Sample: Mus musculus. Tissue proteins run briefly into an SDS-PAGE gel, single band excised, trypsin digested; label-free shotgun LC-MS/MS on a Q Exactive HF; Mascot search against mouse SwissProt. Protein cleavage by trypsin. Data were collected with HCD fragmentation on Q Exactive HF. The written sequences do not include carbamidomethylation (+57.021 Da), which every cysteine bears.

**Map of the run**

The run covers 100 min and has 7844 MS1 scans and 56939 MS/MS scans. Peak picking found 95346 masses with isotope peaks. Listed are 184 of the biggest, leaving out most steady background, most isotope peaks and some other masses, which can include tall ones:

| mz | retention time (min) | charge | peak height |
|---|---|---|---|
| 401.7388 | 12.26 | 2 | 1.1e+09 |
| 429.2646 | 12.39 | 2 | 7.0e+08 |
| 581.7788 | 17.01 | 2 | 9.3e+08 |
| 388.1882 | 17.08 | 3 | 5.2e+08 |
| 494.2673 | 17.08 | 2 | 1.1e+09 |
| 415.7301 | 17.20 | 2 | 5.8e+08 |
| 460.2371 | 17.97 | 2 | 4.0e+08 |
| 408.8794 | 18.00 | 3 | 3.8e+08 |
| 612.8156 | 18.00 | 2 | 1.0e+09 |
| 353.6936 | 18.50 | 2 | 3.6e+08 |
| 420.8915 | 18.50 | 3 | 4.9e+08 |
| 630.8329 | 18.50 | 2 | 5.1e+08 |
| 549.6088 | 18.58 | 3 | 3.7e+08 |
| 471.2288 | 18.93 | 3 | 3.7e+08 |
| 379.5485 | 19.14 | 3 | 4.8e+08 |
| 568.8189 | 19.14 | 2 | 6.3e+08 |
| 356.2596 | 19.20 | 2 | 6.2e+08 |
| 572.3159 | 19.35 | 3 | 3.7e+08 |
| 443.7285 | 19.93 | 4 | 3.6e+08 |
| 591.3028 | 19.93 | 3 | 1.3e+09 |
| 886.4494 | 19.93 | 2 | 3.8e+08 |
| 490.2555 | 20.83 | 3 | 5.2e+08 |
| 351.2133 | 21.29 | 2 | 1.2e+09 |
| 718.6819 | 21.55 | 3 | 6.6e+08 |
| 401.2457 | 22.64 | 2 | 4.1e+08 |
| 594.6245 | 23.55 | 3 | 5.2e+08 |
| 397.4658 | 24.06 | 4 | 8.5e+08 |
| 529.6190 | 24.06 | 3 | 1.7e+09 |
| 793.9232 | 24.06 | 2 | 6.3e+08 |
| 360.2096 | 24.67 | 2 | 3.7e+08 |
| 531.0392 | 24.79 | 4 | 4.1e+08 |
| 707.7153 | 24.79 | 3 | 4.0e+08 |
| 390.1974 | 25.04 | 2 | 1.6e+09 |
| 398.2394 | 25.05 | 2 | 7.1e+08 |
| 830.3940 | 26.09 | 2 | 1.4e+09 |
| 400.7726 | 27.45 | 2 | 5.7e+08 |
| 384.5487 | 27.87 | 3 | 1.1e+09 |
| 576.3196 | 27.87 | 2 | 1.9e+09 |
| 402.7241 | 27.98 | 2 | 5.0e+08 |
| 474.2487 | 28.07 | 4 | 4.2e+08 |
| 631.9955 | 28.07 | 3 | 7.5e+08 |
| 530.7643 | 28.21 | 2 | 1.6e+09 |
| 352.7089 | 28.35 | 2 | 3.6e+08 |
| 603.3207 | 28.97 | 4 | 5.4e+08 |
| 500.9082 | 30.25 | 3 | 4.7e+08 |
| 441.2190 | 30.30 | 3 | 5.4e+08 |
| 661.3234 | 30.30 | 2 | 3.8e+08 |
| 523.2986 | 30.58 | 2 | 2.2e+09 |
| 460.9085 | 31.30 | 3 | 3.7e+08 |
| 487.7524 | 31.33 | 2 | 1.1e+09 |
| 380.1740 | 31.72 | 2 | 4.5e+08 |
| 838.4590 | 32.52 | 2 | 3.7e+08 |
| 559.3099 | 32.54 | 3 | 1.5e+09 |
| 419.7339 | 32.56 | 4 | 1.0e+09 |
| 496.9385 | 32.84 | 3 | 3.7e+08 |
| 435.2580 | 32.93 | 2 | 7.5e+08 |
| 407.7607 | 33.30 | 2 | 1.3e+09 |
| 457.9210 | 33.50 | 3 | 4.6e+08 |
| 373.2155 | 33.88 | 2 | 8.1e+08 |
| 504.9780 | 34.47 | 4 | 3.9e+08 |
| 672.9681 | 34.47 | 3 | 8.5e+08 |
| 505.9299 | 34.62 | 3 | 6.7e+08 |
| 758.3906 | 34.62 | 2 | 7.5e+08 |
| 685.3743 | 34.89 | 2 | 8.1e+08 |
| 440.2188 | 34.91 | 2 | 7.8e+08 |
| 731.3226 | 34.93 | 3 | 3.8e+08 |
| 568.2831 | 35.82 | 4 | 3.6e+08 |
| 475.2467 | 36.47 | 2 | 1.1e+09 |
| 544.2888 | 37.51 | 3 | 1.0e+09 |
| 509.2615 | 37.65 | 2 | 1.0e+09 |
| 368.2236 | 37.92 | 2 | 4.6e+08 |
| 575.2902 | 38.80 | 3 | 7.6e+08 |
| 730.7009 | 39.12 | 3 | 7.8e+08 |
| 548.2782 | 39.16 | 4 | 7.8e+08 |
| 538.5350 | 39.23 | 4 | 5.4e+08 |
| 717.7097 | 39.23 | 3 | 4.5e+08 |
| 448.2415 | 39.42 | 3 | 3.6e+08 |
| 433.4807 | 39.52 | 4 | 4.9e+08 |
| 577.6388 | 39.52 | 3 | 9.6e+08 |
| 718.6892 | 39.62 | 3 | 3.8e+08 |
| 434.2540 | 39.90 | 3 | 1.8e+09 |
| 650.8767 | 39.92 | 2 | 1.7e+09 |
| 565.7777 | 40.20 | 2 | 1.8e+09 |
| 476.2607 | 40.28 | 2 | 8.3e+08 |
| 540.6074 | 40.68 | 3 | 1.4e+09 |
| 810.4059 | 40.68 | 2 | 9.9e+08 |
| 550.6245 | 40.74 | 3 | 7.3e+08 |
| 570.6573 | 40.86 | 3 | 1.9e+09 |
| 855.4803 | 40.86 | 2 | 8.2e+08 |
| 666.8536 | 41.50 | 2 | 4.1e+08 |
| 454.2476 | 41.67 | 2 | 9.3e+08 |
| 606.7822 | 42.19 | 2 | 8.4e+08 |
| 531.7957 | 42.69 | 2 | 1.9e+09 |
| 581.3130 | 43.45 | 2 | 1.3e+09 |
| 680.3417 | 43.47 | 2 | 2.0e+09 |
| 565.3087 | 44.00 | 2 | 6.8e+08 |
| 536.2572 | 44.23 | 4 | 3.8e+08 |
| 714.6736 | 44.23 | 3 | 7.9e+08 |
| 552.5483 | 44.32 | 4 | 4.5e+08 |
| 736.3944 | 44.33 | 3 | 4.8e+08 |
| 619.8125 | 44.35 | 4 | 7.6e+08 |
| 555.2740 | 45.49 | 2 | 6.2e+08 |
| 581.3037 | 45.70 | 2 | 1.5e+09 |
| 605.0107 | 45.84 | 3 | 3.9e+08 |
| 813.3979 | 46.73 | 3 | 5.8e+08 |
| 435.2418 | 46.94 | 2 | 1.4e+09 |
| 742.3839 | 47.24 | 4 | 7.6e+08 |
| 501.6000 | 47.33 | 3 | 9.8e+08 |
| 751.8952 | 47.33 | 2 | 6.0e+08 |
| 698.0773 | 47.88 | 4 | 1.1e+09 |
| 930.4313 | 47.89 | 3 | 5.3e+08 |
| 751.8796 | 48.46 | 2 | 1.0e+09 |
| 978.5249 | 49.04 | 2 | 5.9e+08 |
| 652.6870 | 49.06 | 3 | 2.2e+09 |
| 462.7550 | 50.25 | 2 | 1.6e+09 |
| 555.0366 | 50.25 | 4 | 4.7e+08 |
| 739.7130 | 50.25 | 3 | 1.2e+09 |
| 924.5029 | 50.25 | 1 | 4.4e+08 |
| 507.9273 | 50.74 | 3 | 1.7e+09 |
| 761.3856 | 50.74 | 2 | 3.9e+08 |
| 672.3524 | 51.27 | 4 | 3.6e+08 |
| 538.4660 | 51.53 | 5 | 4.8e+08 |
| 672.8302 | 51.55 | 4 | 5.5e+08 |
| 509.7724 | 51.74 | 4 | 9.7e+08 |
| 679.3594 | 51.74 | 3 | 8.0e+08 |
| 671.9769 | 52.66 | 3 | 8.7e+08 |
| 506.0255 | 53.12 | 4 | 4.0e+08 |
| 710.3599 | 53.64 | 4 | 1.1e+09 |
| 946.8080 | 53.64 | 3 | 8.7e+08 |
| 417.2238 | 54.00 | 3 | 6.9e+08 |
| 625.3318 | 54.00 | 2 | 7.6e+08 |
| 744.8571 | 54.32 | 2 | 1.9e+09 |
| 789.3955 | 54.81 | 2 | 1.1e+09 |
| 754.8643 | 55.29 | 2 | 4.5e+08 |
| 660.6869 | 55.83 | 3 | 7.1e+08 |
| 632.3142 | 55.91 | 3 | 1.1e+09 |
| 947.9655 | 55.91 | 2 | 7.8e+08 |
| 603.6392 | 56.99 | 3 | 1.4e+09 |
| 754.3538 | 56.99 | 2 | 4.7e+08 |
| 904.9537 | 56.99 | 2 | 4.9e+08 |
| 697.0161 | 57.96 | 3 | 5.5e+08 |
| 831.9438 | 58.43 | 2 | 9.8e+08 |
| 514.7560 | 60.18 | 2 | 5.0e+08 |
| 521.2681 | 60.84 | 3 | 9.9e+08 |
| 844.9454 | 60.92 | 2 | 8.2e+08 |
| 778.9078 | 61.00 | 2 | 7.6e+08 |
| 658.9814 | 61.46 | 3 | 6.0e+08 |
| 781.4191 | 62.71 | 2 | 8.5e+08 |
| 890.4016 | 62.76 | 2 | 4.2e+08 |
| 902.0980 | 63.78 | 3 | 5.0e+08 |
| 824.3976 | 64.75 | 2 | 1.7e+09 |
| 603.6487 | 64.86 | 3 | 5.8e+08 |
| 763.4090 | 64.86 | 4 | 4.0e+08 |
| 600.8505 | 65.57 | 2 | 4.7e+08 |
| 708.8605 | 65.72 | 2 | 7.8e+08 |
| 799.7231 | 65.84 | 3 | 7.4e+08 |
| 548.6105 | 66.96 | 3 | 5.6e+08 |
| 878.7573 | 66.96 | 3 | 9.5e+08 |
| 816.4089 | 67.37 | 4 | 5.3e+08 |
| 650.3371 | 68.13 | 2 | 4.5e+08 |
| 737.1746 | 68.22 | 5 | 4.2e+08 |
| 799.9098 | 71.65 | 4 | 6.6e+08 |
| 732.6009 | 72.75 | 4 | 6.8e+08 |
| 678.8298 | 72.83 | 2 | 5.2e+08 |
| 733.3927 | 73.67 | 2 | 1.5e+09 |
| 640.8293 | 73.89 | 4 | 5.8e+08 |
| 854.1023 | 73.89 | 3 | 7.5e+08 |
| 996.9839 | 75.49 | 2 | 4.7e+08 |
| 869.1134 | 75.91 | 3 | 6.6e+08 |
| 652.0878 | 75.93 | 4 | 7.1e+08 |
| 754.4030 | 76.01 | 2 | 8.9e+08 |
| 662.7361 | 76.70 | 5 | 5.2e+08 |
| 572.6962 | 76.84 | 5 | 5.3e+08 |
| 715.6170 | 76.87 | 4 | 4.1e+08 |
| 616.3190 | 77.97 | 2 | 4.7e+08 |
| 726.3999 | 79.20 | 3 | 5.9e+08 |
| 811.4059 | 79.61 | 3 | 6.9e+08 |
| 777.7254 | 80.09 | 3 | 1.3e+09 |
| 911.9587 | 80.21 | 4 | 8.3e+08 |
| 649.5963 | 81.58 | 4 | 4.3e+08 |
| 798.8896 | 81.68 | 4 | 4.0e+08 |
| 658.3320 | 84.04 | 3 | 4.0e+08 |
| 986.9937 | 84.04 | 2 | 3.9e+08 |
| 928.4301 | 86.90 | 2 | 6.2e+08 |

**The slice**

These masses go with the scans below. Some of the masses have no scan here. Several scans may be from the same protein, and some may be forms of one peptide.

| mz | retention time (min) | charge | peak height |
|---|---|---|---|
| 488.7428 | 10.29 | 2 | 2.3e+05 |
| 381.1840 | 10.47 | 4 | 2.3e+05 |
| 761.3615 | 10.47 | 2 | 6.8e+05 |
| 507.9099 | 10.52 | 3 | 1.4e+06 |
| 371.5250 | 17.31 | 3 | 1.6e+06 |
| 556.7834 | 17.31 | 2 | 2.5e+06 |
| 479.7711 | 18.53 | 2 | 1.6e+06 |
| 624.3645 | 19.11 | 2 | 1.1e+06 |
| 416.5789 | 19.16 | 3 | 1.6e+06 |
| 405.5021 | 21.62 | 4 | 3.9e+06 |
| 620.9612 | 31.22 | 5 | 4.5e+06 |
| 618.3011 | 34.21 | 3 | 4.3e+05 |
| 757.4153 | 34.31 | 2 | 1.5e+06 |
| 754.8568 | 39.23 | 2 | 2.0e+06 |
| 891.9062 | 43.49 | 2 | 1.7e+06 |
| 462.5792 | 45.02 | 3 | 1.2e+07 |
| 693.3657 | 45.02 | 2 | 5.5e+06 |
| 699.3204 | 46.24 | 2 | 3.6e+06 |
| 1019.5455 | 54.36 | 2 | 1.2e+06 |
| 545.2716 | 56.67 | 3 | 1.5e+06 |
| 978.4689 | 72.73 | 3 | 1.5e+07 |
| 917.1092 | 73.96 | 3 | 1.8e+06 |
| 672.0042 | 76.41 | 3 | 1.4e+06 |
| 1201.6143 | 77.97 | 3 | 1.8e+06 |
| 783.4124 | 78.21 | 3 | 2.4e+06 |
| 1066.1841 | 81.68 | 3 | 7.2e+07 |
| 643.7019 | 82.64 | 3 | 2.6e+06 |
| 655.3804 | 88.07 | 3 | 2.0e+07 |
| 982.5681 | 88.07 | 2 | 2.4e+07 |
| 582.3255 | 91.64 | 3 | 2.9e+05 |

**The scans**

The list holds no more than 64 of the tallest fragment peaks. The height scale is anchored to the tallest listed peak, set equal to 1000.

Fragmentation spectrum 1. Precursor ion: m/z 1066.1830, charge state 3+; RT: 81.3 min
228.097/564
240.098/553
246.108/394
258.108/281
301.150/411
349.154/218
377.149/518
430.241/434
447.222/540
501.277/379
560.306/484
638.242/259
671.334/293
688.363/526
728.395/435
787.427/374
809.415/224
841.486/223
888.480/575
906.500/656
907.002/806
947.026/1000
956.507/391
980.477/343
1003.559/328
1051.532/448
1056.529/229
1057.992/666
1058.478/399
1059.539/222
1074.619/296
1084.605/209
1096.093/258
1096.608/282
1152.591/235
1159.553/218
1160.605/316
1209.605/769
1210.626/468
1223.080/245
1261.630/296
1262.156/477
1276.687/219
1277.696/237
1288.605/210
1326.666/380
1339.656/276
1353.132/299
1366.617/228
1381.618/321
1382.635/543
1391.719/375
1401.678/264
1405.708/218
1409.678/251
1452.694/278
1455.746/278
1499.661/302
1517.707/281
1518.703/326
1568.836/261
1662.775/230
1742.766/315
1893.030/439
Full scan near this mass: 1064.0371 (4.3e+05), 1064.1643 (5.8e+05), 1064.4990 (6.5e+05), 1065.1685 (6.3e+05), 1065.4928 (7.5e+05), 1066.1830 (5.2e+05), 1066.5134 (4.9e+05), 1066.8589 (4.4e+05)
Peak assignments: y4 = 430.241, y5 +A = 501.277, y7 +QV = 728.395, y8 +L = 841.486, y9 +D = 956.507, y10 +K = 1084.605, y14 = 1568.836, y17 +PQV = 1893.030, y17++ = 947.026, y18++ +L = 1003.559, y20++ +GQ[Deamidated] = 1096.608, y23++ +SDE = 1262.156, y24++ +E = 1326.666, y26++ +GT = 1405.708, y27+++ +E = 980.477, b2 +EQ = 258.108, y21-NH3++ = 1152.591, b2-H2O = 240.098, b24-H2O++ = 1339.656, b27-NH3++ = 1452.694
Best candidate: EQEGTESDEGQ[Deamidated]LPQVLEELKDLQVAPGTR
Estimated confidence: 80%
Alternatives: none
Source protein: Obscurin (Obscn, A2AAJ9), if the peptide is right

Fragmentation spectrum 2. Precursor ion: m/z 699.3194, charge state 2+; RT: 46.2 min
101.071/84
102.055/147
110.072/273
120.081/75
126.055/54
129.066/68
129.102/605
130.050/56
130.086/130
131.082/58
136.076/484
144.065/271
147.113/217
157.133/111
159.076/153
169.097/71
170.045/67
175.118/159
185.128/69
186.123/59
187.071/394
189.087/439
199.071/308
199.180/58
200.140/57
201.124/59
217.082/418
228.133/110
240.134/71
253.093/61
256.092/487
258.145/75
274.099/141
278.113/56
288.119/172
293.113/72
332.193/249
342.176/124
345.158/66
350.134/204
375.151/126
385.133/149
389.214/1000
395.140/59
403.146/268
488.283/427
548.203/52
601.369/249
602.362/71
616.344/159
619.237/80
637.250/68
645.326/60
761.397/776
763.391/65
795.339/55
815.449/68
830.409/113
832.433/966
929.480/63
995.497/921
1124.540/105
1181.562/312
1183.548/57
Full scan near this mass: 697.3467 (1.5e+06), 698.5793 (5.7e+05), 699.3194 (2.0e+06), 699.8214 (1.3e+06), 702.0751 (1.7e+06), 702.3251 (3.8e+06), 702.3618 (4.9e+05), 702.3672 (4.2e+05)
Peak assignments: y1 +K = 147.113, y3 +GQ = 332.193, y4 +G = 389.214, y5 +V = 488.283, y6 +L = 601.369, y7 +C = 761.397, y8 +A = 832.433, y9 +Y = 995.497, y10 +E = 1124.540, y11 +G = 1181.562, b2 +DT = 217.082, b4 +GE = 403.146, b6 +YA = 637.250, y1-H2O = 129.102, y1-NH3 = 130.086, y2-NH3 = 258.145, b2-H2O = 199.071, b3-H2O = 256.092, b4-H2O = 385.133, b5-H2O = 548.203, b6-H2O = 619.237, a2 = 189.087, a4 = 375.151, TG-CO internal = 131.082, TG internal = 159.076, GE internal = 187.071, TGE internal = 288.119, EY internal = 293.113, VGGQ internal = 342.176, ACL internal = 345.158, GEY internal = 350.134, YAC internal = 395.140, Q immonium = 101.071, E immonium = 102.055, Y immonium = 136.076
Best candidate: DTGEYACLVGGQK
Estimated confidence: 99%
Alternatives: none
Source protein: Obscurin (Obscn, A2AAJ9)

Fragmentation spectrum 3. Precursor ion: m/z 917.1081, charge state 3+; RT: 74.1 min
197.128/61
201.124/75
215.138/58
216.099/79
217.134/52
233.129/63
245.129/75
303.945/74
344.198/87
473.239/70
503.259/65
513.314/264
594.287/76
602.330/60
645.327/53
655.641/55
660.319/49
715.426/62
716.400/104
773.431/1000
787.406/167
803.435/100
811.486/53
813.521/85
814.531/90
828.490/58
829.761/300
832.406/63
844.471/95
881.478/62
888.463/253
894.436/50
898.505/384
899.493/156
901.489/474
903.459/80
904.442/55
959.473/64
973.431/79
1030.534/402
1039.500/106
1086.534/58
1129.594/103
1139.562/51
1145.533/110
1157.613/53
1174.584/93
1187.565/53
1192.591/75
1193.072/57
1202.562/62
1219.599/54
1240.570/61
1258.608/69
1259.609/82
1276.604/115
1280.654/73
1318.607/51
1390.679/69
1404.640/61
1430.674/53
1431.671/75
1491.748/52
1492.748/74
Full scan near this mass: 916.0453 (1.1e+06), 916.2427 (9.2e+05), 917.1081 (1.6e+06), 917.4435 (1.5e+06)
Peak assignments: y4 = 513.314, y6 +PY = 773.431, y7 +A = 844.471, y8 +G = 901.489, y9 +E = 1030.534, y10 +V = 1129.594, y12 +CT = 1390.679, y13 +T = 1491.748, b6 = 645.327, b11 = 1145.533, b12 +I = 1258.608, PFV internal = 344.198, PFVE internal = 473.239, b12 isotope = 1259.609, y13 isotope = 1492.748
Best candidate: ATPFVEGEDAQITCTVEGAPYPQIR
Estimated confidence: 90%
Alternatives: none
Source protein: Obscurin (Obscn, A2AAJ9)

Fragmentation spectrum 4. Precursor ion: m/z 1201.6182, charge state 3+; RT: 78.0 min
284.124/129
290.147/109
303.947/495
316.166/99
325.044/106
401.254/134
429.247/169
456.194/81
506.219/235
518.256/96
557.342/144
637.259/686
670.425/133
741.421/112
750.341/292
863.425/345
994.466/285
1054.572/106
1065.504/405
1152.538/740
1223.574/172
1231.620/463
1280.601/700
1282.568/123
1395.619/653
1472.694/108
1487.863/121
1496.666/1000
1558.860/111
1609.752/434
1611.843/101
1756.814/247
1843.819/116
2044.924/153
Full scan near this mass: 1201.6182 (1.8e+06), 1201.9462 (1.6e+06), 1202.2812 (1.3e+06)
Peak assignments: y2 +DR = 290.147, y4 +SE = 506.219, y5 +M = 637.259, y6 +I = 750.341, y7 +L = 863.425, y8 +M = 994.466, y9 +A = 1065.504, y10 +S = 1152.538, y11 +A = 1223.574, y12 +G = 1280.601, y13 +D = 1395.619, y14 +T = 1496.666, y15 +L = 1609.752, y16 +F = 1756.814, y19 +NSS = 2044.924, b5 = 557.342, b6 +I = 670.425, b14 = 1487.863, PAF internal = 316.166, PAFI internal = 429.247, PYGTV internal = 518.256
Best candidate: LKPAFIKPYGTVTAANSSFLTDGASAMLIMSEDR
Estimated confidence: 99%
Alternatives: none
Source protein: Trifunctional enzyme subunit beta, mitochondrial (Hadhb, Q99JY0)

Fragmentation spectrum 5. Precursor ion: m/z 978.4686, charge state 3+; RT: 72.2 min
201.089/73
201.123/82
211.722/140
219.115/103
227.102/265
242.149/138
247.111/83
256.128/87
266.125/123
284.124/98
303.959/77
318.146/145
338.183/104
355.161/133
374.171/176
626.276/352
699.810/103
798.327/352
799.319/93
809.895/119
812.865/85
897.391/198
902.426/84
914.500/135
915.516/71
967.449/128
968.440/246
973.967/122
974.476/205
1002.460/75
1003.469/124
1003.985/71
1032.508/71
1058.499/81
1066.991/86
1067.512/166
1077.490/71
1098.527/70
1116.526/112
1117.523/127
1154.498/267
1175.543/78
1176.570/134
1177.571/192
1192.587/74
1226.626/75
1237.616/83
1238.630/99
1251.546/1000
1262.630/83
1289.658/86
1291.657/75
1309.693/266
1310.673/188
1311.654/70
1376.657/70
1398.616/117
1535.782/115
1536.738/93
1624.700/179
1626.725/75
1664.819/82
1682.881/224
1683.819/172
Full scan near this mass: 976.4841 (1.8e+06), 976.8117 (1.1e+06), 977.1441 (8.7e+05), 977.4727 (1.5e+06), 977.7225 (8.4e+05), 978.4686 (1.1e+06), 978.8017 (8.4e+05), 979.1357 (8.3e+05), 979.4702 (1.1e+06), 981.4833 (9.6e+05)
Peak assignments: y2 +YR = 338.183, y6 = 798.327, y7 +V = 897.391, y8 +A = 968.440, y10 +GE = 1154.498, y11 +P = 1251.546, y11++ = 626.276, y12 +F = 1398.616, y12++ = 699.810, y14 +PE = 1624.700, y14++ = 812.865, b11 = 1238.630, b12 +A = 1309.693, b14 +PE = 1535.782, b22++ = 1176.570, b12-H2O = 1291.657, b15-H2O = 1664.819, b18-H2O++ = 974.476, EA internal = 201.089, LS internal = 201.123, PE internal = 227.102, GPT internal = 256.128, PGE internal = 284.124, PGEA internal = 355.161, PEF internal = 374.171
Best candidate: LKLSPEWGPTEAPEFPGEAVSEDEYR
Estimated confidence: 90%
Alternatives: none
Source protein: Obscurin (Obscn, A2AAJ9)

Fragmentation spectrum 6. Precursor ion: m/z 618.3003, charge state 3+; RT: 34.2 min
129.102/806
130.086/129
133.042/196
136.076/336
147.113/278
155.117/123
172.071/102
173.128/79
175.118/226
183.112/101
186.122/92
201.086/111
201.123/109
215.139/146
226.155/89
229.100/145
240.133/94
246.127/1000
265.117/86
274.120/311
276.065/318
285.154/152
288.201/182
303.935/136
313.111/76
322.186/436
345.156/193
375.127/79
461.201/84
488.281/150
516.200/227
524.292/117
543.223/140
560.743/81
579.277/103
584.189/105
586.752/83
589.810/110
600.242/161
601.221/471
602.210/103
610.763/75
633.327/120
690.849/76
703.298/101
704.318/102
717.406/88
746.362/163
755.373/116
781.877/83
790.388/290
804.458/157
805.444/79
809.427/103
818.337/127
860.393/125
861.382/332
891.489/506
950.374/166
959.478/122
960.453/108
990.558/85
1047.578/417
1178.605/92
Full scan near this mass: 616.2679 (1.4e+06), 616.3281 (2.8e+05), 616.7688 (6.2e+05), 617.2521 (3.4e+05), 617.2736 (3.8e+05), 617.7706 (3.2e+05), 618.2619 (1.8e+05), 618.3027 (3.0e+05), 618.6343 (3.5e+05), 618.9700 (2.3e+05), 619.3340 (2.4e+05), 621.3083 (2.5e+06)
Peak assignments: y1 +R = 175.118, y2 +L = 288.201, y4 +AE = 488.281, y7 +STK = 804.458, y8 +S = 891.489, y9 +V = 990.558, y10 +G = 1047.578, y10++ = 524.292, y11 +M = 1178.605, y11++ = 589.810, y12++ +S = 633.327, y15++ +AEN = 790.388, b2 +CL = 274.120, b3 +A = 345.156, y14-NH3++ = 746.362, y15-NH3++ = 781.877, a1 = 133.042, a2 = 246.127
Best candidate: CLAENSMGVSSTKAELR
Estimated confidence: 99%
Alternatives: none
Source protein: Obscurin (Obscn, A2AAJ9)

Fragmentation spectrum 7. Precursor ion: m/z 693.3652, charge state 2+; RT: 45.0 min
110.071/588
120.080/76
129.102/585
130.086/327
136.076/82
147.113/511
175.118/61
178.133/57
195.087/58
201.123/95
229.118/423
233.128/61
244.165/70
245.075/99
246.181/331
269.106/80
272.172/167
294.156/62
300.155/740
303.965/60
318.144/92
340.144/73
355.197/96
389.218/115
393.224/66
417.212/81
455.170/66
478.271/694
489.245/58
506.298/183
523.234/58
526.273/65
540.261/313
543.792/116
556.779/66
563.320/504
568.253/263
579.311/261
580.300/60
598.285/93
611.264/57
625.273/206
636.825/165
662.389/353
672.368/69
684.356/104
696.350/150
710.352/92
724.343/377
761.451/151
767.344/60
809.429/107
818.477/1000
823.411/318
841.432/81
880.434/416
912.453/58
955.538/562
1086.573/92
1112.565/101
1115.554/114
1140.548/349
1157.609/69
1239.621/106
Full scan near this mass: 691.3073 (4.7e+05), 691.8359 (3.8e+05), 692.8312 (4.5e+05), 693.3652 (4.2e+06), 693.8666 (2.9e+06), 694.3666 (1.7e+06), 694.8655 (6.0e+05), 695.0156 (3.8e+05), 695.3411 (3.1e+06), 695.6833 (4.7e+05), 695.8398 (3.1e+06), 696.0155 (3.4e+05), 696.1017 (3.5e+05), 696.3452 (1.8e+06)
Peak assignments: y1 +K = 147.113, y2 +V = 246.181, y4 +PY = 506.298, y5 +G = 563.320, y6 +V = 662.389, y7 +V = 761.451, y8 +G = 818.477, y9 +H = 955.538, y9++ = 478.271, y10 +M = 1086.573, y10++ = 543.792, y11 +A = 1157.609, y11++ = 579.311, y12++ +D = 636.825, b2 +ID = 229.118, b3 +A = 300.155, b5 +MH = 568.253, b6 +G = 625.273, b7 +V = 724.343, b8 +V = 823.411, b9 +G = 880.434, b10++ +P = 489.245, b11 +Y = 1140.548, b12 +V = 1239.621, y1-H2O = 129.102, y1-NH3 = 130.086, a2 = 201.123, a5 = 540.261, a7 = 696.350, prec-H2O++ = 684.356, HG internal = 195.087, MH internal = 269.106, HGV internal = 294.156, GPY internal = 318.144, AMH internal = 340.144, HGVV internal = 393.224, VGPY internal = 417.212, DAMH internal = 455.170, H immonium = 110.071, Y immonium = 136.076
Best candidate: IDAMHGVVGPYVK
Estimated confidence: 99%
Alternatives: none
Source protein: Phosphoglucomutase-1 (Pgm1, Q9D0F9)

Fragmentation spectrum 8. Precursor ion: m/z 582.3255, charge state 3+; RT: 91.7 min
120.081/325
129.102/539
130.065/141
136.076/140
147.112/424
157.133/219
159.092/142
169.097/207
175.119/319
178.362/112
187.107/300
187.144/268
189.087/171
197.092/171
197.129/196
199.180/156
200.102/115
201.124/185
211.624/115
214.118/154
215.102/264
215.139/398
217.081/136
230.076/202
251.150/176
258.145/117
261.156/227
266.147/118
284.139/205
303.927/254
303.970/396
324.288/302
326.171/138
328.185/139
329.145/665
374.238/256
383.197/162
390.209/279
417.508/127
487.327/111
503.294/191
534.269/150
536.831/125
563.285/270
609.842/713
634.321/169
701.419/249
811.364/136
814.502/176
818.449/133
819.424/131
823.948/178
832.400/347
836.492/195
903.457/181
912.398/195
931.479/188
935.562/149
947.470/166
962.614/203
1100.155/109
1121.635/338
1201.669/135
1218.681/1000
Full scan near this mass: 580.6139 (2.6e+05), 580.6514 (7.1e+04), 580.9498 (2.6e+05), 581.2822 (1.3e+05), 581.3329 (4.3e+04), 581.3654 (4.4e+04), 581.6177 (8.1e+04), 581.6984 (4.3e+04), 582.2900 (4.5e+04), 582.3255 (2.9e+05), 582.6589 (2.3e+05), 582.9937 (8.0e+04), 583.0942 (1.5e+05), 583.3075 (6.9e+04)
Peak assignments: none made
Best candidate: no reliable match

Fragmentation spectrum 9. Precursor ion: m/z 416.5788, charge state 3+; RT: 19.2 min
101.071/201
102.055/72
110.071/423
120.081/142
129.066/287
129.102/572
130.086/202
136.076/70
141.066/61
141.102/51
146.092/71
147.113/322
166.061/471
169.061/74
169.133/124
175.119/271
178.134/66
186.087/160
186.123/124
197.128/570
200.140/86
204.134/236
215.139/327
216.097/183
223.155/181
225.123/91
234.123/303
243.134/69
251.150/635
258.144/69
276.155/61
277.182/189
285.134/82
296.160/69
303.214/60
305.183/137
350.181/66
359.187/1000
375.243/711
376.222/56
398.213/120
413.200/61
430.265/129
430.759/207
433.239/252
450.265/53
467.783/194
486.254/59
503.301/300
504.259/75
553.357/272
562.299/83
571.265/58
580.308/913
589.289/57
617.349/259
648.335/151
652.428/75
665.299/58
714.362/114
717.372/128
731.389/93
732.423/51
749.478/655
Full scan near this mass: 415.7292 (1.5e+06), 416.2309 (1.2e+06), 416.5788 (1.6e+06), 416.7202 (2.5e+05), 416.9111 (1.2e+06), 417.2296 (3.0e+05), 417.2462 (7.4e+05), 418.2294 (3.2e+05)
Peak assignments: y1 +R = 175.119, y2 +K = 303.214, y4 +HL = 553.357, y4++ = 277.182, y5 +V = 652.428, y6 +P = 749.478, y6++ = 375.243, y8++ +GQ = 467.783, y9++ +A = 503.301, b2 +EL = 243.134, y3-NH3++ = 200.140, y7-NH3++ = 430.759, b2-H2O = 225.123, b3-H2O = 296.160, a1 = 102.055, a2 = 215.139, Q immonium = 101.071, H immonium = 110.071
Best candidate: ELAGQPVHLKR
Estimated confidence: 99%
Alternatives: none
Source protein: Calpain-1 catalytic subunit (Capn1, O35350)
Apparently also in the isolation window: IHFGATGK/2 at m/z 415.73, with y1 = 147.113, y2 = 204.134, b2 = 251.150, y3 = 305.183, y4 = 376.222, y5 = 433.239, y6 = 580.308, y7 = 717.372

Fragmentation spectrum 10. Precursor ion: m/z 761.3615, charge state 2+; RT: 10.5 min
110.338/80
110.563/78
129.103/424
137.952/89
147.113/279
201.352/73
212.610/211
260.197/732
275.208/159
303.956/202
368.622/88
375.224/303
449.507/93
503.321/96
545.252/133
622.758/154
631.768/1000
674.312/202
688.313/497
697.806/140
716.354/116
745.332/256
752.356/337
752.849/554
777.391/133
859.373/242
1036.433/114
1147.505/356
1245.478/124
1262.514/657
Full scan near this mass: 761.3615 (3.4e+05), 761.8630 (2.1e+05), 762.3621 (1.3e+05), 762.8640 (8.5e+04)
Peak assignments: y1 +K = 147.113, y2 +I = 260.197, y3 +D = 375.224, y4 +K = 503.321, y6 +NC = 777.391, b4 = 545.252, b6 +AE = 745.332, b7 +N = 859.373, b9 +CK = 1147.505, b10 +D = 1262.514, b10++ = 631.768, b11++ +I = 688.313, y1-H2O = 129.103, b10-H2O++ = 622.758, prec-H2O++ = 752.356, prec-NH3++ = 752.849
Best candidate: CREVAENCKDIK
Estimated confidence: 99%
Alternatives: none
Source protein: Isocitrate dehydrogenase [NAD] subunit alpha, mitochondrial (Idh3a, Q9D6R2)

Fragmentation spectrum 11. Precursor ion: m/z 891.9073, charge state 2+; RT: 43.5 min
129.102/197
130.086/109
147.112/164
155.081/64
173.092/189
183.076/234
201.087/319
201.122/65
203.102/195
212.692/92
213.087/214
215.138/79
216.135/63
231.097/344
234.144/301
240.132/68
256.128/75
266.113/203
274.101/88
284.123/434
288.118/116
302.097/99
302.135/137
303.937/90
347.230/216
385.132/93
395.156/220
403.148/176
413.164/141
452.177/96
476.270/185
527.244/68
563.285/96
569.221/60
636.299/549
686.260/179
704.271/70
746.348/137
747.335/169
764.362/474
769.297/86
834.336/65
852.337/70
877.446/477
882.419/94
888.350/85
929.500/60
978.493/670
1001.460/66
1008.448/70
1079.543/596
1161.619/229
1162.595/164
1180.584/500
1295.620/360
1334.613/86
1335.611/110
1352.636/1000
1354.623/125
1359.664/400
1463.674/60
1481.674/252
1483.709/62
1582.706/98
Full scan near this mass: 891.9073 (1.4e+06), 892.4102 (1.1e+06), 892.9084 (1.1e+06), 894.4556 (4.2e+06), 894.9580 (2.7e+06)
Peak assignments: y1 +K = 147.112, y2 +S = 234.144, y3 +L = 347.230, y4 +E = 476.270, y5 +C = 636.299, y6 +Q = 764.362, y7 +L = 877.446, y8 +T = 978.493, y9 +T = 1079.543, y10 +T = 1180.584, y11 +D = 1295.620, y12 +G = 1352.636, y13 +E = 1481.674, y14 +T = 1582.706, b2 +EA = 201.087, b3 +T = 302.135, b7 = 704.271, y1-H2O = 129.102, y1-NH3 = 130.086, y2-H2O = 216.135, y6-H2O = 746.348, y6-NH3 = 747.335, y10-H2O = 1162.595, y12-H2O = 1334.613, y12-NH3 = 1335.611, y13-H2O = 1463.674, b2-H2O = 183.076, b3-H2O = 284.123, b4-H2O = 413.164, b7-H2O = 686.260, b9-H2O = 888.350, b10-H2O = 1001.460, a2 = 173.092, LS internal = 201.122, TT internal = 203.102, TE-H2O internal = 213.087, TL internal = 215.138, TE internal = 231.097, GDT internal = 274.101, TEG internal = 288.118, EGD internal = 302.097, TEGD internal = 403.148
Best candidate: EATEGDTTTLQCELSK
Estimated confidence: 99%
Alternatives: none
Source protein: Obscurin (Obscn, A2AAJ9)

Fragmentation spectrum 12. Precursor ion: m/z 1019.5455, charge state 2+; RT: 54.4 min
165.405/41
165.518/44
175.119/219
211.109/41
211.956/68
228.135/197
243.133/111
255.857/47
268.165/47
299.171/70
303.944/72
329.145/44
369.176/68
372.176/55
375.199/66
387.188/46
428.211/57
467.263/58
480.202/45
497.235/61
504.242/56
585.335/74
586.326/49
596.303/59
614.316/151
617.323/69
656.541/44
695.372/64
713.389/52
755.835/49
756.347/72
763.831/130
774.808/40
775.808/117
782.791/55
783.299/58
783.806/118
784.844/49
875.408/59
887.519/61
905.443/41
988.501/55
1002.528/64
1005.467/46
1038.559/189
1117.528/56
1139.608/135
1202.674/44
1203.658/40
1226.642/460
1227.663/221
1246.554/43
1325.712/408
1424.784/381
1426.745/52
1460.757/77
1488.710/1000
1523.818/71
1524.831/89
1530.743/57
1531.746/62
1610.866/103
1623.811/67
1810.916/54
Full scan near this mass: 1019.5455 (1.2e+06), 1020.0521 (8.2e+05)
Peak assignments: y4 = 585.335, y8 = 1038.559, y9 +T = 1139.608, y10 +S = 1226.642, y11 +V = 1325.712, y12 +V = 1424.784, y14 +SV = 1610.866, b2 +VQ = 228.135, b3 +A = 299.171, b4 +E = 428.211, b6 +SV = 614.316, b7 +V = 713.389, b2-NH3 = 211.109, b5-H2O = 497.235, b6-H2O = 596.303, b7-H2O = 695.372, QAE internal = 329.145, AESV internal = 387.188, VQEF internal = 504.242
Best candidate: VQAESVVVSTPVQEFYKK
Estimated confidence: 99%
Alternatives: none
Source protein: Obscurin (Obscn, A2AAJ9)

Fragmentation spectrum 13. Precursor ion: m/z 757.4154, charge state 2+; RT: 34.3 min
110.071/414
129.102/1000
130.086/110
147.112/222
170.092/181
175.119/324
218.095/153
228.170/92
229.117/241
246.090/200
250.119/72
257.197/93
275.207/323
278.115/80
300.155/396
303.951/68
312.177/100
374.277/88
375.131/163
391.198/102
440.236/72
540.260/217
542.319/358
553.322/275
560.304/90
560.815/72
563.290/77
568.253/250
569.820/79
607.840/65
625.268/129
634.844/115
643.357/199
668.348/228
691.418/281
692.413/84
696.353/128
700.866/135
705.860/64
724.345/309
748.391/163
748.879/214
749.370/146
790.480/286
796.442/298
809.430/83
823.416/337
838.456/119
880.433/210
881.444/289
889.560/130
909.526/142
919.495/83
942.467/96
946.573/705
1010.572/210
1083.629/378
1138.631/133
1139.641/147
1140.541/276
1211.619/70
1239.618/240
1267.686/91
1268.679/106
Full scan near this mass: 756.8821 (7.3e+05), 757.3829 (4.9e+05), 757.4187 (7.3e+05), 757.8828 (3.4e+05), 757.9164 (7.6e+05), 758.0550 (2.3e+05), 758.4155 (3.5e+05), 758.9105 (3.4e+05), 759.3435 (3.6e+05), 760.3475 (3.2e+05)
Compared with scan 7, this peptide measures about 128.10 Da heavier. Shared peaks include scan 7's b5, b6, b7, b8, b9, b11, b12 and y1. Moved by the same mass: scan 7's y2 to 374.277 (y3 here), y5 to 691.418 (y6 here), y6 to 790.480 (y7 here), y7 to 889.560 (y8 here), y8 to 946.573 (y9 here).
Peak assignments: y1 +K = 147.112, y2 +K = 275.207, y3 +V = 374.277, y6 +GPY = 691.418, y7 +V = 790.480, y8 +V = 889.560, y9 +G = 946.573, y10 +H = 1083.629, y10++ = 542.319, y11++ +M = 607.840, y12++ +A = 643.357, y13++ +D = 700.866, b2 +ID = 229.117, b3 +A = 300.155, b5 +MH = 568.253, b6 +G = 625.268, b7 +V = 724.345, b8 +V = 823.416, b9 +G = 880.433, b11 +PY = 1140.541, b12 +V = 1239.618, y1-H2O = 129.102, y1-NH3 = 130.086, y2-H2O = 257.197, y12-NH3 = 1268.679, y12-NH3++ = 634.844, a5 = 540.260, a7 = 696.353, a12 = 1211.619, VK internal = 228.170, H immonium = 110.071
Best candidate: IDAMHGVVGPYVKK
Estimated confidence: 99%
Alternatives: none
Source protein: Phosphoglucomutase-1 (Pgm1, Q9D0F9)
Apparently also in the isolation window: NMEQTIKDLQHR/2 at m/z 756.88, with y1 = 175.119, b2 = 246.090, y2 = 312.177, b3 = 375.131, y3 = 440.236, y4 = 553.322, y5 = 668.348, y6 = 796.442, y7 = 909.526, y8 = 1010.572, y9 = 1138.631

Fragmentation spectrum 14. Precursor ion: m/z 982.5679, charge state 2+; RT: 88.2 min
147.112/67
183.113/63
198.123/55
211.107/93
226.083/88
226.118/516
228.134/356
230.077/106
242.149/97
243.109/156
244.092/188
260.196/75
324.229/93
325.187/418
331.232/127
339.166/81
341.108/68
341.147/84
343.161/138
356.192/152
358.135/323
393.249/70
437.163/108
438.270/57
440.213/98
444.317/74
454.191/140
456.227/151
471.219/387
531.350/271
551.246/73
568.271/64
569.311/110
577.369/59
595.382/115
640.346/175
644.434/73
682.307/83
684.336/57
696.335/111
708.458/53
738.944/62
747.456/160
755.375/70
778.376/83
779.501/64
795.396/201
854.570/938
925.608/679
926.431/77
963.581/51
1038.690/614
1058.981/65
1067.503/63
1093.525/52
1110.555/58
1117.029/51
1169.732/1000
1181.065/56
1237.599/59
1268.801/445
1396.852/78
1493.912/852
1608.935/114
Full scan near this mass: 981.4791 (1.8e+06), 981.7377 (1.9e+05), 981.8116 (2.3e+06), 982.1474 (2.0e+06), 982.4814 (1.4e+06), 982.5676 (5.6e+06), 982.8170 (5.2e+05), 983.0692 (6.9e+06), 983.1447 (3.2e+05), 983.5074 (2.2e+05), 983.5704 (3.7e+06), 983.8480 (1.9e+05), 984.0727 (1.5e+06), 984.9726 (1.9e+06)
Peak assignments: y1 +K = 147.112, y2 +L = 260.196, y3 +A = 331.232, y4 +I = 444.317, y5 +S = 531.350, y6 +I = 644.434, y8 +PL = 854.570, y9 +A = 925.608, y10 +L = 1038.690, y11 +M = 1169.732, y12 +V = 1268.801, y13 +Q = 1396.852, y14 +P = 1493.912, y14++ = 747.456, y15 +D = 1608.935, b2 +IN = 228.134, b3 +Q = 356.192, b4 +D = 471.219, b5 +P = 568.271, b6 +Q = 696.335, b7 +V = 795.396, b8 +M = 926.431, b10 +LA = 1110.555, y14-NH3++ = 738.944, b2-NH3 = 211.107, b3-NH3 = 339.166, b4-NH3 = 454.191, b5-NH3 = 551.246, b7-NH3 = 778.376, b10-NH3 = 1093.525, PQ-CO internal = 198.123, PQ internal = 226.118, NQ internal = 243.109, QD internal = 244.092, PLI internal = 324.229, PQV internal = 325.187, QDP internal = 341.147, NQD internal = 358.135, DPQV internal = 440.213, PQVM internal = 456.227, PQVML internal = 569.311, PLISIA internal = 595.382, PQVMLA internal = 640.346
Best candidate: INQDPQVMLAPLISIALK
Estimated confidence: 99%
Alternatives: none
Source protein: Phosphoglucomutase-1 (Pgm1, Q9D0F9)

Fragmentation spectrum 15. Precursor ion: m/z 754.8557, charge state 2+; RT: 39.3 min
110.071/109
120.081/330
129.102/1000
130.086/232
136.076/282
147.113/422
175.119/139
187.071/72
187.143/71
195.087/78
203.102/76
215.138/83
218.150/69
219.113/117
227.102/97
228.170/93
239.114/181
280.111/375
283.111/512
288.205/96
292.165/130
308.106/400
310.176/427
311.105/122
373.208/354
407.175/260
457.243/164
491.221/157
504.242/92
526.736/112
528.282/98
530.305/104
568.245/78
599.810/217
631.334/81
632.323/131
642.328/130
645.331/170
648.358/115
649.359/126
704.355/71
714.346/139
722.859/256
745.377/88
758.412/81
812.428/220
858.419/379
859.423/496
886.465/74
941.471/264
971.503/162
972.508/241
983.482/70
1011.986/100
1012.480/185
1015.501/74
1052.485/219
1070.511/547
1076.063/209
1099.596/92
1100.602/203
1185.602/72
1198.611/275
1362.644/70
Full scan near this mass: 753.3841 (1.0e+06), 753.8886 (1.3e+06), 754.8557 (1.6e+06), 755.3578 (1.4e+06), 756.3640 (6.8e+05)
Peak assignments: y1 +K = 147.113, y2 +Y = 310.176, y3 +F = 457.243, y4 +A = 528.282, y5 +N = 642.328, y7 +GL = 812.428, y8 +E = 941.471, y9 +E = 1070.511, y10 +K = 1198.611, y10++ = 599.810, b2 +M[Oxidation]Y = 311.105, b4 +KE = 568.245, b8++ = 491.221, b9++ +A = 526.736, y1-H2O = 129.102, y1-NH3 = 130.086, y2-H2O = 292.165, b4-CH4SO = 504.242, a2 = 283.111, prec-CH4SO++ = 722.859, F immonium = 120.081, Y immonium = 136.076
Best candidate: M[Oxidation]YKEEGLNAFYK
Estimated confidence: 99%
Alternatives: none
Source protein: Solute carrier family 25 member 3 (Slc25a3, Q8VEM8)
Apparently also in the isolation window: CFVKLPEGTTPEK/2 at m/z 753.38, with b2 = 308.106, y3 = 373.208, b3 = 407.175, y6 = 632.323, y8 = 858.419, y9 = 971.503, y10 = 1099.596

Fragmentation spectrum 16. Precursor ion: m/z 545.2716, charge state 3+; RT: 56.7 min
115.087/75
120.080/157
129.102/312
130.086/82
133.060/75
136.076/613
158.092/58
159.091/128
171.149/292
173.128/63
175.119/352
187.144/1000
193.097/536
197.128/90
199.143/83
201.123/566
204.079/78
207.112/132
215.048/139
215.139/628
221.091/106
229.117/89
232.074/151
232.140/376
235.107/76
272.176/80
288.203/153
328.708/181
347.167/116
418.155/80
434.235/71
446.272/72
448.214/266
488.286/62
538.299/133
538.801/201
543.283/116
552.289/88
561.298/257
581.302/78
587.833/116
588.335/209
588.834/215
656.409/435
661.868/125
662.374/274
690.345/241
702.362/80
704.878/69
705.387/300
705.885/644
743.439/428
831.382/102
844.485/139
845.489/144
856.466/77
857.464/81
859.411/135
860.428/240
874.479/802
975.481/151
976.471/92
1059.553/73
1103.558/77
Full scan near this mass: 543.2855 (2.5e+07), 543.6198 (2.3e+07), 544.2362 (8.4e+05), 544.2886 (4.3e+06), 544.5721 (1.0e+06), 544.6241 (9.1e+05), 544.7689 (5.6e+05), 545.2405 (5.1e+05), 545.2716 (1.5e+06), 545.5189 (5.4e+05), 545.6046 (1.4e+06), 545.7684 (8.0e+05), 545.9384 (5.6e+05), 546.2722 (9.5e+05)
Peak assignments: y1 +R = 175.119, y2 +G = 232.140, y3 +D = 347.167, y4 +T = 448.214, y5 +L = 561.298, y6 +E = 690.345, y9 +DGI = 975.481, y10 +K = 1103.558, y10++ = 552.289, b2 +AC = 232.074, b3 +W = 418.155, b7 = 831.382, y1-NH3 = 158.092, y5-H2O = 543.283, a2 = 204.079, W immonium = 159.091
Best candidate: ACWLKDGIELTDGR
Estimated confidence: 99%
Alternatives: none
Source protein: Obscurin (Obscn, A2AAJ9)
Apparently also in the isolation window: TLMSPLGITR/2 at m/z 544.81, with b2 = 215.139, y4 = 446.272, y6 = 656.409, y7 = 743.439, y8 = 874.479

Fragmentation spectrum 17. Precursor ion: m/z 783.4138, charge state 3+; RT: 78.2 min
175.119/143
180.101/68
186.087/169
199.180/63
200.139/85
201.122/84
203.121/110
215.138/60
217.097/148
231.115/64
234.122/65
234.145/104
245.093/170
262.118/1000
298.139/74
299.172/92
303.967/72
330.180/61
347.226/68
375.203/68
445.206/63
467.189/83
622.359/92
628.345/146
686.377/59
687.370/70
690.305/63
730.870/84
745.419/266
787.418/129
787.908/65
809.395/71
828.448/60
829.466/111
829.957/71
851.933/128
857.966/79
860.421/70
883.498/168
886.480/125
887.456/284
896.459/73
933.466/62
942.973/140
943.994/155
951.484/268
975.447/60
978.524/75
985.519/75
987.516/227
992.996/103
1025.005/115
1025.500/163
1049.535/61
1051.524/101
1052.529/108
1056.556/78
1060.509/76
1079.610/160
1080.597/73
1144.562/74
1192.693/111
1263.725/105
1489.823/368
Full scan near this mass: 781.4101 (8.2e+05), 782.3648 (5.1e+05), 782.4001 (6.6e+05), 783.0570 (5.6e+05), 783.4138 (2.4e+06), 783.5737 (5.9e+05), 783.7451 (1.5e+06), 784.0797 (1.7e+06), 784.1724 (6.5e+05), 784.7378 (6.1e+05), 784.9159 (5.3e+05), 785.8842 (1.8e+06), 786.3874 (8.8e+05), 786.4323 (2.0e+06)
Peak assignments: y2 +SK = 234.145, y3 +I = 347.226, y5 +FQ = 622.359, y9 = 1079.610, y10 +I = 1192.693, y11 +A = 1263.725, y13 +PE = 1489.823, y13++ = 745.419, y15++ +PA = 829.466, y16++ +G = 857.966, y17++ +G = 886.480, y18++ +N[Deamidated] = 943.994, y19++ +S = 987.516, b2 +FN = 262.118, b3 +I = 375.203, y19-H2O++ = 978.524, b2-NH3 = 245.093, b4-NH3 = 445.206, b19-NH3++ = 992.996, b20-NH3++ = 1049.535, a2 = 234.122, IS internal = 201.122, IT internal = 215.138, APE internal = 298.139
Best candidate: FNISN[Deamidated]GGPAPEAITDKIFQISK
Estimated confidence: 95%
Alternatives: none
Source protein: Phosphoglucomutase-1 (Pgm1, Q9D0F9)

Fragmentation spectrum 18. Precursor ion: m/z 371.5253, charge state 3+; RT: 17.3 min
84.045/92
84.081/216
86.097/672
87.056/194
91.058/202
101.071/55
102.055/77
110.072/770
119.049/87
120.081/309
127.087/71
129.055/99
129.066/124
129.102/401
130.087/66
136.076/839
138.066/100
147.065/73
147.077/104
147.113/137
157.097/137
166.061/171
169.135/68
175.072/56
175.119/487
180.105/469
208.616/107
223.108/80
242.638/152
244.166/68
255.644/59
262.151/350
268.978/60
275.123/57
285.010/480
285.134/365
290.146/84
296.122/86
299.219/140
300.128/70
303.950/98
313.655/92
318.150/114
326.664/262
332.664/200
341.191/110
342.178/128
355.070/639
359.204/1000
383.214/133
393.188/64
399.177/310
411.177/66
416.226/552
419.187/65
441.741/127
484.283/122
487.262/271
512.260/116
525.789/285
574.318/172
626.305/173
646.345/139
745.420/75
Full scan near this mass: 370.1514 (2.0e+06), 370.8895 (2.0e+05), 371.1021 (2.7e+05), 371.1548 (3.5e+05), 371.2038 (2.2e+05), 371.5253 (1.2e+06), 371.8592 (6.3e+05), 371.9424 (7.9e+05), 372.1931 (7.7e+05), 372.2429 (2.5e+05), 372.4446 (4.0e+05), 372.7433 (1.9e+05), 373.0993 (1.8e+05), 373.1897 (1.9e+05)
Peak assignments: y1 +R = 175.119, y2 +S = 262.151, y3 +P = 359.204, y3++ = 180.105, y4 +G = 416.226, y4++ = 208.616, y5 +A = 487.262, b2 +FH = 285.134, b3 +N = 399.177, b4 +L = 512.260, b5 +N = 626.305, b5++ = 313.655, y3-H2O = 341.191, y3-NH3 = 342.178, AG-CO internal = 101.071, AG internal = 129.066, L/I immonium = 86.097, N immonium = 87.056, H immonium = 110.072, F immonium = 120.081
Best candidate: FHNLNAGPSR
Estimated confidence: 99%
Alternatives: none
Source protein: Glycerol-3-phosphate dehydrogenase, mitochondrial (Gpd2, Q64521)

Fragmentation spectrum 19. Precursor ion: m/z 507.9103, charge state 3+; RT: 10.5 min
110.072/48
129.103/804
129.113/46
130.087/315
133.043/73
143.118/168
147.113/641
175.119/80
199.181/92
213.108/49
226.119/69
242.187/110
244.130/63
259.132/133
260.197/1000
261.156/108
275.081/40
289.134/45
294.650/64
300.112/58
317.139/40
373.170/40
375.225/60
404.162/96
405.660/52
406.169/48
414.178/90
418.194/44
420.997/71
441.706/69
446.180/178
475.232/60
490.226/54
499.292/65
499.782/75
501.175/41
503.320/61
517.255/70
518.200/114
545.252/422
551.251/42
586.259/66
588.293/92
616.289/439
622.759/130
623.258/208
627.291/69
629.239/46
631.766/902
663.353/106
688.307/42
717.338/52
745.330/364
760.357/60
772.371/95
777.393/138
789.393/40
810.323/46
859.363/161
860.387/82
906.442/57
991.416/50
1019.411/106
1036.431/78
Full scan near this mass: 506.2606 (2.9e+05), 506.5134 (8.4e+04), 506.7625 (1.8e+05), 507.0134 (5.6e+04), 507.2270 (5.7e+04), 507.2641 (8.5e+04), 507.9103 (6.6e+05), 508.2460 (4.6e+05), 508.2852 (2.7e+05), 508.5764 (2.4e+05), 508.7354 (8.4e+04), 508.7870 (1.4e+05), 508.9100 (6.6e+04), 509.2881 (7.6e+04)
Same neutral mass as scan 10, in a different charge state and at about the same time. Shared peaks include that scan's b7, b10++, b11++, y1, y2, y3, y4 and y6.
Peak assignments: y1 +K = 147.113, y2 +I = 260.197, y3 +D = 375.225, y4 +K = 503.320, y5 +C = 663.353, y6 +N = 777.393, y7 +E = 906.442, b2 +CR = 317.139, b3 +E = 446.180, b4 +V = 545.252, b5 +A = 616.289, b6 +E = 745.330, b6++ = 373.170, b7 +N = 859.363, b8 +C = 1019.411, b10++ +KD = 631.766, b11++ +I = 688.307, y1-H2O = 129.103, y1-NH3 = 130.087, y2-H2O = 242.187, y6-NH3 = 760.357, b2-NH3 = 300.112, b10-H2O++ = 622.759, b10-NH3++ = 623.258, a1 = 133.043, a4 = 517.255, a5 = 588.293, a6 = 717.338, a8 = 991.416, KD internal = 244.130, NC internal = 275.081, CK internal = 289.134, CKD internal = 404.162, NCKD internal = 518.200, R immonium = 129.113
Best candidate: CREVAENCKDIK
Estimated confidence: 99%
Alternatives: none
Source protein: Isocitrate dehydrogenase [NAD] subunit alpha, mitochondrial (Idh3a, Q9D6R2)

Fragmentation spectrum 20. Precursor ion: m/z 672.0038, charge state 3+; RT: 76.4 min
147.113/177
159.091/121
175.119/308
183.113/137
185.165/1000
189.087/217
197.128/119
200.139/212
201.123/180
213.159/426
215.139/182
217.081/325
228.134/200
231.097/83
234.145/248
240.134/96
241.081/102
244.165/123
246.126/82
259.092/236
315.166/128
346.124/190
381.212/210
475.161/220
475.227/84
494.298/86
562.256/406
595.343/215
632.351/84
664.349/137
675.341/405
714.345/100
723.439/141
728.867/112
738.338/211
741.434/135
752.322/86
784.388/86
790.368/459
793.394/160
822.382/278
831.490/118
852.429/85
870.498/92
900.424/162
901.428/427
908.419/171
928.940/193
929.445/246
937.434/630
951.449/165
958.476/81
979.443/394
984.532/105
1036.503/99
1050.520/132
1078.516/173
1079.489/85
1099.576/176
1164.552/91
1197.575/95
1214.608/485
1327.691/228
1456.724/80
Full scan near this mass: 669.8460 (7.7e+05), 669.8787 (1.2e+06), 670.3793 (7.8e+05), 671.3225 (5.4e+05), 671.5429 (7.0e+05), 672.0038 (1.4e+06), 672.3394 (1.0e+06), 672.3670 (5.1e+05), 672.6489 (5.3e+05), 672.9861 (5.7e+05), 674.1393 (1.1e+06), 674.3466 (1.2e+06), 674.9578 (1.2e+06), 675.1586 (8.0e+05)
Peak assignments: y1 +K = 147.113, y2 +S = 234.145, y3 +F = 381.212, y4 +L = 494.298, y5 +T = 595.343, y6 +K = 723.439, y7 +F = 870.498, y9 +DN = 1099.576, y10 +D = 1214.608, y11 +I = 1327.691, y11++ = 664.349, y12 +E = 1456.724, y12++ = 728.867, y13++ +E = 793.394, y15++ +SE = 901.428, b2 +VL = 213.159, y10-NH3 = 1197.575, y13-H2O++ = 784.388, a2 = 185.165, SEE internal = 346.124
Best candidate: VLSEEEIDDNFKTLFSK
Estimated confidence: 99%
Alternatives: none
Source protein: Calpain-1 catalytic subunit (Capn1, O35350)

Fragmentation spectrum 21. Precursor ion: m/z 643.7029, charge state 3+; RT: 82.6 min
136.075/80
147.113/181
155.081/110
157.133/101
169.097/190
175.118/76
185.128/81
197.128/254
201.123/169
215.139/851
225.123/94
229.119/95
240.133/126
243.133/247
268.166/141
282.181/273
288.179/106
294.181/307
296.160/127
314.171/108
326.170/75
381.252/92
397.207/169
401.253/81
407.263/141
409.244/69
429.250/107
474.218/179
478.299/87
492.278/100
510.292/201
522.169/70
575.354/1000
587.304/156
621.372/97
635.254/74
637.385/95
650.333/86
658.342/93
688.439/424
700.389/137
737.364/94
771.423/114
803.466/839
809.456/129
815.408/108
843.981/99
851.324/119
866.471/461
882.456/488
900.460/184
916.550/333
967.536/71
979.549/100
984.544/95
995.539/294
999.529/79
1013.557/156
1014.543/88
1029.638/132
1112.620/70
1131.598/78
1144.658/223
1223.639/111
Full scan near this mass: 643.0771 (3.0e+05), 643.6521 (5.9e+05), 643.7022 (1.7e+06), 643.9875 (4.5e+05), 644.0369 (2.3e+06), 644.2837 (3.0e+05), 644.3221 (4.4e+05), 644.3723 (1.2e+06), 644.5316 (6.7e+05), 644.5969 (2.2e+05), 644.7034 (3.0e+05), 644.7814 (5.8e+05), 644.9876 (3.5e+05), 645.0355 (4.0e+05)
Peak assignments: y1 +K = 147.113, y2 +F = 294.181, y3 +L = 407.263, y4 +A = 478.299, y5 +P = 575.354, y5++ = 288.179, y6 +L = 688.439, y7 +D = 803.466, y8 +I = 916.550, y9 +I = 1029.638, y10 +D = 1144.658, y15++ = 843.981, b2 +EL = 243.133, b3 +A = 314.171, b8 = 900.460, b9 +I = 1013.557, b2-H2O = 225.123, b3-H2O = 296.160, b4-H2O = 409.244, b5-H2O = 510.292, b8-H2O = 882.456, b9-H2O = 995.539, b11-H2O = 1223.639, b15-H2O++ = 809.456, a2 = 215.139, LA-CO internal = 157.133, PA internal = 169.097, LA internal = 185.128, DI-CO internal = 201.123, DI internal = 229.119, LPA internal = 282.181, DLP internal = 326.170, DLPA internal = 397.207, PALF internal = 429.250, TEKD internal = 474.218
Best candidate: ELALTEKDIIDLPALFK
Estimated confidence: 99%
Alternatives: none
Source protein: Protein-arginine deiminase type-2 (Padi2, Q08642)

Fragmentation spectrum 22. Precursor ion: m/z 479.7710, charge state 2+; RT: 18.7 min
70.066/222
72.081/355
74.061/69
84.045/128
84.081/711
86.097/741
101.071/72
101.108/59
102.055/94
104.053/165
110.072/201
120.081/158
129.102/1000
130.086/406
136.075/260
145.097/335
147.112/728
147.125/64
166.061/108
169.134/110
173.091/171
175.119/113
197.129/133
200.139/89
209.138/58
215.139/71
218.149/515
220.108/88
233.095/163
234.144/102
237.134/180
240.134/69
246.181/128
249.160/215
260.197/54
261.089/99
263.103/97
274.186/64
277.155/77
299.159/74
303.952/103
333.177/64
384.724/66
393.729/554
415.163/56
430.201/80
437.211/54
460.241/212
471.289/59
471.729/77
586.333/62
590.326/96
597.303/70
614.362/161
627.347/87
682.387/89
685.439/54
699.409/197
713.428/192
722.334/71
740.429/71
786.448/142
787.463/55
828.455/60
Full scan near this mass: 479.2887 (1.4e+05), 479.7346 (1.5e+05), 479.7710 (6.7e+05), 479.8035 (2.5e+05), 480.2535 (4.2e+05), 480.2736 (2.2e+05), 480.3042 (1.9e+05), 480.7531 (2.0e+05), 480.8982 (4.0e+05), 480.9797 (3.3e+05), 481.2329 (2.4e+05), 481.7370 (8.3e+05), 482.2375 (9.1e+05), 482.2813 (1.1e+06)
Peak assignments: y1 +K = 147.112, y4 +EWK = 590.326, y6 +PV = 786.448, y6++ = 393.729, b2 +TA = 173.091, y1-H2O = 129.102, y1-NH3 = 130.086, y6-H2O++ = 384.724, a1 = 74.061, a2 = 145.097, P immonium = 70.066, V immonium = 72.081, E-H2O immonium = 84.045, K-NH3 immonium = 84.081, K immonium = 101.108, E immonium = 102.055
Best candidate: TAPVEWKK
Estimated confidence: 90%
Alternatives: none
Source protein: Obscurin (Obscn, A2AAJ9)

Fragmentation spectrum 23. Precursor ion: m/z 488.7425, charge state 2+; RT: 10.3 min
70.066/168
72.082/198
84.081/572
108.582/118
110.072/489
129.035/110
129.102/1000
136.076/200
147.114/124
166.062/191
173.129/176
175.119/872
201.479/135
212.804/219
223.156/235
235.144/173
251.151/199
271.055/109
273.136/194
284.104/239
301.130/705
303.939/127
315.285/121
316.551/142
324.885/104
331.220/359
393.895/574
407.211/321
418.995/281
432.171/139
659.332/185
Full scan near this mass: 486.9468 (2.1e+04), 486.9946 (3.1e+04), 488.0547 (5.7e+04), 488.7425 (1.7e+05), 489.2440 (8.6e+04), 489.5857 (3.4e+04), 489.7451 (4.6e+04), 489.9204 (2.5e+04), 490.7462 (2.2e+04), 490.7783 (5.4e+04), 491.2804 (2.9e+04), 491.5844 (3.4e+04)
Peak assignments: y1 +R = 175.119, y2 +R = 331.220, y6++ = 407.211, b2 +YH = 301.130, b3 +M = 432.171, y5-NH3 = 659.332, a2 = 273.136, V immonium = 72.082, H immonium = 110.072, Y immonium = 136.076
Best candidate: YHMVDRR
Estimated confidence: 95%
Alternatives: none
Source protein: Transforming growth factor-beta-induced protein ig-h3 (Tgfbi, P82198)

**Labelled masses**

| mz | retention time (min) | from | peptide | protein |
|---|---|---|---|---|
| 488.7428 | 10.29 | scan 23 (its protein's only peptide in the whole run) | YHMVDRR | Tgfbi (rests on one peptide) |
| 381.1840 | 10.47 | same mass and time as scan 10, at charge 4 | CREVAENCKDIK | Idh3a |
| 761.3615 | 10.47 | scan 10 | CREVAENCKDIK | Idh3a |
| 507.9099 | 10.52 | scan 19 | CREVAENCKDIK | Idh3a |
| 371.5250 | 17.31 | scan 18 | FHNLNAGPSR | Gpd2 |
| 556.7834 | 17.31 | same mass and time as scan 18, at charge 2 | FHNLNAGPSR | Gpd2 |
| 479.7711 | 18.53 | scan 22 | TAPVEWKK | Obscn |
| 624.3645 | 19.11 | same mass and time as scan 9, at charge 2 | ELAGQPVHLKR | Capn1 |
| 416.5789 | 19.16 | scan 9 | ELAGQPVHLKR | Capn1 |
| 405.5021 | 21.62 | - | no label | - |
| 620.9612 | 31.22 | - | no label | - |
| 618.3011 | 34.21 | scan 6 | CLAENSMGVSSTKAELR | Obscn |
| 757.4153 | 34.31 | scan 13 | IDAMHGVVGPYVKK | Pgm1 |
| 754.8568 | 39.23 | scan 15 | M[Oxidation]YKEEGLNAFYK | Slc25a3 |
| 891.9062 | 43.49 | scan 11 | EATEGDTTTLQCELSK | Obscn |
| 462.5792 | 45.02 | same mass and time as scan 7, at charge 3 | IDAMHGVVGPYVK | Pgm1 |
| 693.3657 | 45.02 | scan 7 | IDAMHGVVGPYVK | Pgm1 |
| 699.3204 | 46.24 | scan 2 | DTGEYACLVGGQK | Obscn |
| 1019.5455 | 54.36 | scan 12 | VQAESVVVSTPVQEFYKK | Obscn |
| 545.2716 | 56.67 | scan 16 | ACWLKDGIELTDGR | Obscn |
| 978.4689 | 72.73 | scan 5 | LKLSPEWGPTEAPEFPGEAVSEDEYR | Obscn |
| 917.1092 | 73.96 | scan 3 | ATPFVEGEDAQITCTVEGAPYPQIR | Obscn |
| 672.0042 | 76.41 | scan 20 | VLSEEEIDDNFKTLFSK | Capn1 |
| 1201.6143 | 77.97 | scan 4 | LKPAFIKPYGTVTAANSSFLTDGASAMLIMSEDR | Hadhb |
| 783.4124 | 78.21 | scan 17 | FNISN[Deamidated]GGPAPEAITDKIFQISK | Pgm1 |
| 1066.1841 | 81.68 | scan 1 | EQEGTESDEGQ[Deamidated]LPQVLEELKDLQVAPGTR (uncertain) | Obscn, if the peptide is right |
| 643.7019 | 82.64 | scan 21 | ELALTEKDIIDLPALFK | Padi2 |
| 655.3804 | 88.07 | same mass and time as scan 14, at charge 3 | INQDPQVMLAPLISIALK | Pgm1 |
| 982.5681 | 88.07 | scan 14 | INQDPQVMLAPLISIALK | Pgm1 |
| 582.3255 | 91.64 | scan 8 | no label | - |

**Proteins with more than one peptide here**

- Scans 2, 3, 5, 6, 11, 12, 16 and 22: 8 peptides of Obscurin (Obscn, A2AAJ9). These scans cover residues 3804-3819, 4157-4164, 5080-5092, 5878-5891, 6150-6166, 6615-6640, 6738-6755 and 7065-7089 of its 8886 residues. Scan 1 may belong here too.
- Scans 7, 13, 14 and 17: 4 peptides of Phosphoglucomutase-1 (Pgm1, Q9D0F9). These scans cover residues 131-152, 222-235 and 528-545 of its 562 residues.
- Scans 9 and 20: 2 peptides of Calpain-1 catalytic subunit (Capn1, O35350). These scans cover residues 451-461 and 536-552 of its 713 residues.